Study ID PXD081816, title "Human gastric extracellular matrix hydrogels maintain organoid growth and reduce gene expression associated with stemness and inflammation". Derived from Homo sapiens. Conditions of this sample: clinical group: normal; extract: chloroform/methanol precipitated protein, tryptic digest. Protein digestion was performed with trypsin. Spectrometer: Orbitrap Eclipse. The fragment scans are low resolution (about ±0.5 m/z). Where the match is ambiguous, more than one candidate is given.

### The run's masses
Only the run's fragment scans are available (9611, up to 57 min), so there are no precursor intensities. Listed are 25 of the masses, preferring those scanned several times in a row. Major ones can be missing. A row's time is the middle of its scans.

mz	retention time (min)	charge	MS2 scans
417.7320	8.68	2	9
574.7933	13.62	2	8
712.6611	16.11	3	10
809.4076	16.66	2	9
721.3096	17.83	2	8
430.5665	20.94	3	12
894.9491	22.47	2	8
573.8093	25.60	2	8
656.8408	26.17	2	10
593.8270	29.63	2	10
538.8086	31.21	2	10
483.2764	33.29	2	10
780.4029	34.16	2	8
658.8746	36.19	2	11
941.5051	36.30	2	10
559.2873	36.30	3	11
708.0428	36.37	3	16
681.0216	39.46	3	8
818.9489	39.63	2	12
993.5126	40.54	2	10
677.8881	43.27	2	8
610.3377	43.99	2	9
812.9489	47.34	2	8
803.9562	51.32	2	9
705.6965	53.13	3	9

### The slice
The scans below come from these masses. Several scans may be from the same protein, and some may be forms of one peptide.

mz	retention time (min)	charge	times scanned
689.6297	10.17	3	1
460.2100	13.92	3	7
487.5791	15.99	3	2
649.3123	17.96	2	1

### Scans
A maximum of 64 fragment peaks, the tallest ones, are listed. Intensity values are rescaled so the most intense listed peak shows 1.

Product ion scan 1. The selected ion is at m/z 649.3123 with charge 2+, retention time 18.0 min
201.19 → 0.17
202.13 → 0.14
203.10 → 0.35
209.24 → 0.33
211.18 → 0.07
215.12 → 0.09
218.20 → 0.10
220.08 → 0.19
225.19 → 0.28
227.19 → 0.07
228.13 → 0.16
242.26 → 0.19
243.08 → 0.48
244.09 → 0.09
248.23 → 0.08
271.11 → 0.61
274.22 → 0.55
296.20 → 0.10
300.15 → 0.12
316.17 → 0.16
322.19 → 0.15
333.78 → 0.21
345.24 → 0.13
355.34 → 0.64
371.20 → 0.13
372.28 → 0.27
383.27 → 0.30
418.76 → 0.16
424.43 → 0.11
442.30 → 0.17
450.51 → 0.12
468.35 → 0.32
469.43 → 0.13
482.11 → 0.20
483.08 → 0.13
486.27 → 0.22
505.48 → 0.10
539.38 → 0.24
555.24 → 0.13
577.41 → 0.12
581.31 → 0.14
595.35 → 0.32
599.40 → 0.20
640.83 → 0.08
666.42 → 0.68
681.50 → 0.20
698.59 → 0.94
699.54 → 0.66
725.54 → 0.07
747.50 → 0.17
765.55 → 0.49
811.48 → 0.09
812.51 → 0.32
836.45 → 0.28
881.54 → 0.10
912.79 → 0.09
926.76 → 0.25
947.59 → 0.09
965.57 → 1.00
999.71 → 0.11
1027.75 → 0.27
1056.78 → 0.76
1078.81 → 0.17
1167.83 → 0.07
Assignments: 926.76 y7+, 243.08 b2+ +NK, 372.28 b3+ +E, 666.42 b5+ +M[+15.9949]M[+15.9949], 765.55 b6+ +V, 383.27 b6++, 836.45 b7+ +A, 225.19 b2-H2O+, 355.34 b3-NH3+, 747.50 b6-H2O+, 215.12 a2+
Top hit: NKEM[+15.9949]M[+15.9949]VAMRR
How sure: tentative, 55%
Other candidates: NKEMM[+15.9949]VAM[+15.9949]RR (speculative, 20%); NKEM[+15.9949]MVAM[+15.9949]RR (speculative, 10%)
These differ only in where the modification sits.
From: Olfactory receptor 4F6 (OR4F6, Q8NGB9)

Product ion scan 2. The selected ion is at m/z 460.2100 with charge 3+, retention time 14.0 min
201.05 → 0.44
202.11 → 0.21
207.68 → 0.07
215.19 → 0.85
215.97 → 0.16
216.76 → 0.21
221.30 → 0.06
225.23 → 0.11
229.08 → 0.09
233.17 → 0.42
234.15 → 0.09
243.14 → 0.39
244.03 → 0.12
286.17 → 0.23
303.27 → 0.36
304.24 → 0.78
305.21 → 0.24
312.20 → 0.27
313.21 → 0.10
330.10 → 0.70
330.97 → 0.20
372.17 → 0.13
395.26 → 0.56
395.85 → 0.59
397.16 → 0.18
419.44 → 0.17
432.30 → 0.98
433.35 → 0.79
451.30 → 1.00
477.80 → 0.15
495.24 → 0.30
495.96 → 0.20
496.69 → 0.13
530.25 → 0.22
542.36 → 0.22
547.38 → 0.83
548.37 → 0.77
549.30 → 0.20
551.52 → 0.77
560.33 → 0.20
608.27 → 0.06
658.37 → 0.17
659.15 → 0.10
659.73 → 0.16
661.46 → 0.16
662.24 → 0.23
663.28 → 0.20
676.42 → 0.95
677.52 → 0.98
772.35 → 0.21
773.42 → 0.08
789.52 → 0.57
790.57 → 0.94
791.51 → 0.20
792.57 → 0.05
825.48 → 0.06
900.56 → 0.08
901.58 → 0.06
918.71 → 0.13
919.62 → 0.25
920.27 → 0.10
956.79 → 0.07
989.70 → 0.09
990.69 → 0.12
Assignments: 303.27 y2+ +RK, 432.30 y3+ +E, 216.76 y3++, 547.38 y4+ +D, 676.42 y5+ +E, 789.52 y6+ +L, 395.26 y6++, 989.70 y8+ +AE, 495.24 y8++, 207.68 y3-H2O++, 658.37 y5-H2O+, 900.56 y7-H2O+, 243.14 b2-H2O+, 372.17 b3-H2O+, 233.17 a2+, 901.58 y7-H2O+ isotope
Top hit: EMEAELEDERK
How sure: good, 90%
Other candidates: none
From: Myosin-9 (MYH9, P35579)

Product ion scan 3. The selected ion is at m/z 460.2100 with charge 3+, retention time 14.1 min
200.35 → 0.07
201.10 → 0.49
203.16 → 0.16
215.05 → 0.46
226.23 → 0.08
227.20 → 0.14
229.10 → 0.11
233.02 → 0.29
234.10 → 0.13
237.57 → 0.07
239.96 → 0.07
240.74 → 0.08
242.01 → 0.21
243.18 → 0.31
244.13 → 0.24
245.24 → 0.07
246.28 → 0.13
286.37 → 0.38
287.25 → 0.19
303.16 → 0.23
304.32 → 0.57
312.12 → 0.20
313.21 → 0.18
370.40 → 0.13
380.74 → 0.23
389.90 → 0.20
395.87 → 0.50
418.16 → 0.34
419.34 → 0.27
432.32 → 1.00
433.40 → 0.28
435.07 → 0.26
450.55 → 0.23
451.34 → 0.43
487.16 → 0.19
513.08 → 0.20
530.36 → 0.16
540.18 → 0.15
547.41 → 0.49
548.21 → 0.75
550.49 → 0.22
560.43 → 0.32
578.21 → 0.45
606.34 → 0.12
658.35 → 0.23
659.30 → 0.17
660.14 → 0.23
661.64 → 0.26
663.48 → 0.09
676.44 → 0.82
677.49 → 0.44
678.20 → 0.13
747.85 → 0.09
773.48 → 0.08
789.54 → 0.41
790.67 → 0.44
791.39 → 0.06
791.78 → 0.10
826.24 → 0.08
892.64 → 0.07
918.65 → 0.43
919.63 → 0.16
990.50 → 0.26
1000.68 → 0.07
Same precursor as scan 2 and at about the same time. Shared peaks include that scan's y3+, y4+, y5+ and y6+.
Assignments: 432.32 y3+ +ERK, 547.41 y4+ +D, 676.44 y5+ +E, 226.23 y5+++, 789.54 y6+ +L, 918.65 y7+ +E, 243.18 b2-H2O+, 433.40 y3+ isotope, 677.49 y5+ isotope, 919.63 y7+ isotope
Top hit: EMEAELEDERK
How sure: good, 90%
Other candidates: none
From: Myosin-9 (MYH9, P35579)

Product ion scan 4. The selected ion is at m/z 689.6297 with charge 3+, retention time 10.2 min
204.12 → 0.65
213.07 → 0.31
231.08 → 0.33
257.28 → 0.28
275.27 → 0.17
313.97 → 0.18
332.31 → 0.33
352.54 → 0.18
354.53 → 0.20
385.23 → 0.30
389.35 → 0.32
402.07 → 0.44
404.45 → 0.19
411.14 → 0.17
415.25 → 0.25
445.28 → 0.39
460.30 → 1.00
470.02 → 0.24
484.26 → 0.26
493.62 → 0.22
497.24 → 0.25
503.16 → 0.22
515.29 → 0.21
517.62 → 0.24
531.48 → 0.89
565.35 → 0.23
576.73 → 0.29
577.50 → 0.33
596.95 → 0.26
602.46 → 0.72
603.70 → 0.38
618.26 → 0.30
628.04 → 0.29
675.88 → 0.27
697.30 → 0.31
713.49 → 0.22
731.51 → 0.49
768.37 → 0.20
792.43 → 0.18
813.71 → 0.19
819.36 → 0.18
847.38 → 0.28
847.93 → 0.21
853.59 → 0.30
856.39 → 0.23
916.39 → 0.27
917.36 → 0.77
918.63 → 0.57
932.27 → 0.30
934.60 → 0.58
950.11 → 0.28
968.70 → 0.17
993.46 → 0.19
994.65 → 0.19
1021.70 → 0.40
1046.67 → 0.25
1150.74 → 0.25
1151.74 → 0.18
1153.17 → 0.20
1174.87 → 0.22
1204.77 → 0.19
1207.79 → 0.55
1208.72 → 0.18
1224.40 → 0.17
Assignments: 275.27 y3+ +GAK, 332.31 y4+ +G, 389.35 y5+ +G, 460.30 y6+ +A, 231.08 y6++, 531.48 y7+ +A, 602.46 y8+ +A, 731.51 y9+ +E, 1046.67 y12+ +EGE, 847.38 b7+, 934.60 b8+ +S, 1021.70 b9+ +S, 1150.74 b10+ +E, 1207.79 b11+ +G, 257.28 y3-H2O+, 713.49 y9-H2O+, 916.39 b8-H2O+ or b19-H2O++, 1151.74 b10+ isotope, 1208.72 b11+ isotope
Top hit: SDREETESSEGEEAAAGGGAK
How sure: firm, 99%
Other candidates: none
From: Ceramide synthase 2 (CERS2, Q96G23)

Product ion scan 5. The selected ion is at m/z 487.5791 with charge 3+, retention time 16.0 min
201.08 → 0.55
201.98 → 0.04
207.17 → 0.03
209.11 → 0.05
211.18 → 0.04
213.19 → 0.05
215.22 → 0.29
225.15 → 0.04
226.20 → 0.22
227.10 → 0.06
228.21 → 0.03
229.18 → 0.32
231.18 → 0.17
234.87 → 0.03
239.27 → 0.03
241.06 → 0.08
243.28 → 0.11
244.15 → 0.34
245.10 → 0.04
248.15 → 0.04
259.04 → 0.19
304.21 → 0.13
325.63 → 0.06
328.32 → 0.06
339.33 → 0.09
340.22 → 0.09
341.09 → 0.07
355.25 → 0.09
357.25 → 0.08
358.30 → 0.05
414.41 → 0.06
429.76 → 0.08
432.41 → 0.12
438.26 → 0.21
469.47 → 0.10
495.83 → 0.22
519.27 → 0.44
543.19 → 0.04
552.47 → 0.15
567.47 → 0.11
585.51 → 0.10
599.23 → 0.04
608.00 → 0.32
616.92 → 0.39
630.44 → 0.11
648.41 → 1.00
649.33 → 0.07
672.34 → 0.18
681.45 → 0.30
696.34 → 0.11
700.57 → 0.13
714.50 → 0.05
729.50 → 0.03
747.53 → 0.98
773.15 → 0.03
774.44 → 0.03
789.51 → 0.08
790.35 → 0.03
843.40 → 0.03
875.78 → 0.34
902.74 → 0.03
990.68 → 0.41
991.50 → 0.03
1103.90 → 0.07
Assignments: 304.21 y2+ +ER, 432.41 y3+ +Q, 519.27 y4+ +S, 648.41 y5+ +E, 747.53 y6+ +V, 875.78 y7+ +K, 438.26 y7++, 990.68 y8+ +D, 495.83 y8++, 552.47 y9++ +L, 616.92 y10++ +E, 681.45 y11++ +E, 229.18 b2+ +VE, 714.50 b6+, 414.41 y3-H2O+, 630.44 y5-H2O+, 729.50 y6-H2O+, 211.18 b2-H2O+, 340.22 b3-H2O+, 201.08 a2+, 649.33 y5+ isotope, 991.50 y8+ isotope
Top hit: VEELDKVESQER
How sure: firm, 99%
Other candidates: none
From: DNA topoisomerase 2-beta (TOP2B, Q02880)

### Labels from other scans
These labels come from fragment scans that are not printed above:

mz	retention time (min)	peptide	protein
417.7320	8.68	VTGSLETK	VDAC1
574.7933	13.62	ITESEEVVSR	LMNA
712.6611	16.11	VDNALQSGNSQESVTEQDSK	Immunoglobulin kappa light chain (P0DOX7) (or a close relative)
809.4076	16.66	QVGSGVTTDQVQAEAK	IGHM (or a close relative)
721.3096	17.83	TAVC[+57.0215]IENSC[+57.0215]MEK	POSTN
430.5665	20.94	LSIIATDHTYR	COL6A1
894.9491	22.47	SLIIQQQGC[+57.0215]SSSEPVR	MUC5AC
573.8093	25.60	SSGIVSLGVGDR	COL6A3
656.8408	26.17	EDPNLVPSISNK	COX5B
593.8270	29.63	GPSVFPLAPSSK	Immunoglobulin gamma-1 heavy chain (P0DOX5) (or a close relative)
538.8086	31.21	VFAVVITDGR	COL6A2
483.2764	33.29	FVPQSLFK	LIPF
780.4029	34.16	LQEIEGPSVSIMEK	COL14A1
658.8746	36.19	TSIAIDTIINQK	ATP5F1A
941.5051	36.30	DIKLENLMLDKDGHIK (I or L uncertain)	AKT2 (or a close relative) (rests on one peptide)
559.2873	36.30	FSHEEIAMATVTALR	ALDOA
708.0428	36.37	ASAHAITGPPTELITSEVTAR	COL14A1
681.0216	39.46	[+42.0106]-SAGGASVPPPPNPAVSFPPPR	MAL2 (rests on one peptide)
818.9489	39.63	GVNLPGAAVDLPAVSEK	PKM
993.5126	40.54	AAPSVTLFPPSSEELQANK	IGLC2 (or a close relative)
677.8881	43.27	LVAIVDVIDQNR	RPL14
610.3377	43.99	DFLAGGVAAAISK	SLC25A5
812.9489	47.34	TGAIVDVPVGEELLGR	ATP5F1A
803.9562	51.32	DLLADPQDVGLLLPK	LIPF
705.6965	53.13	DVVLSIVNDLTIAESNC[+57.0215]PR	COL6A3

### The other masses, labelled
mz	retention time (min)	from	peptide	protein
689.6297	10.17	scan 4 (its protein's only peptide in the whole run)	SDREETESSEGEEAAAGGGAK	CERS2 (rests on one peptide)
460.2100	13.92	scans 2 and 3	EMEAELEDERK	MYH9
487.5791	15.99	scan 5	VEELDKVESQER	TOP2B
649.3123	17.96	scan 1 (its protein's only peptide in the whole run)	NKEM[+15.9949]M[+15.9949]VAMRR (site uncertain)	OR4F6 (rests on one peptide)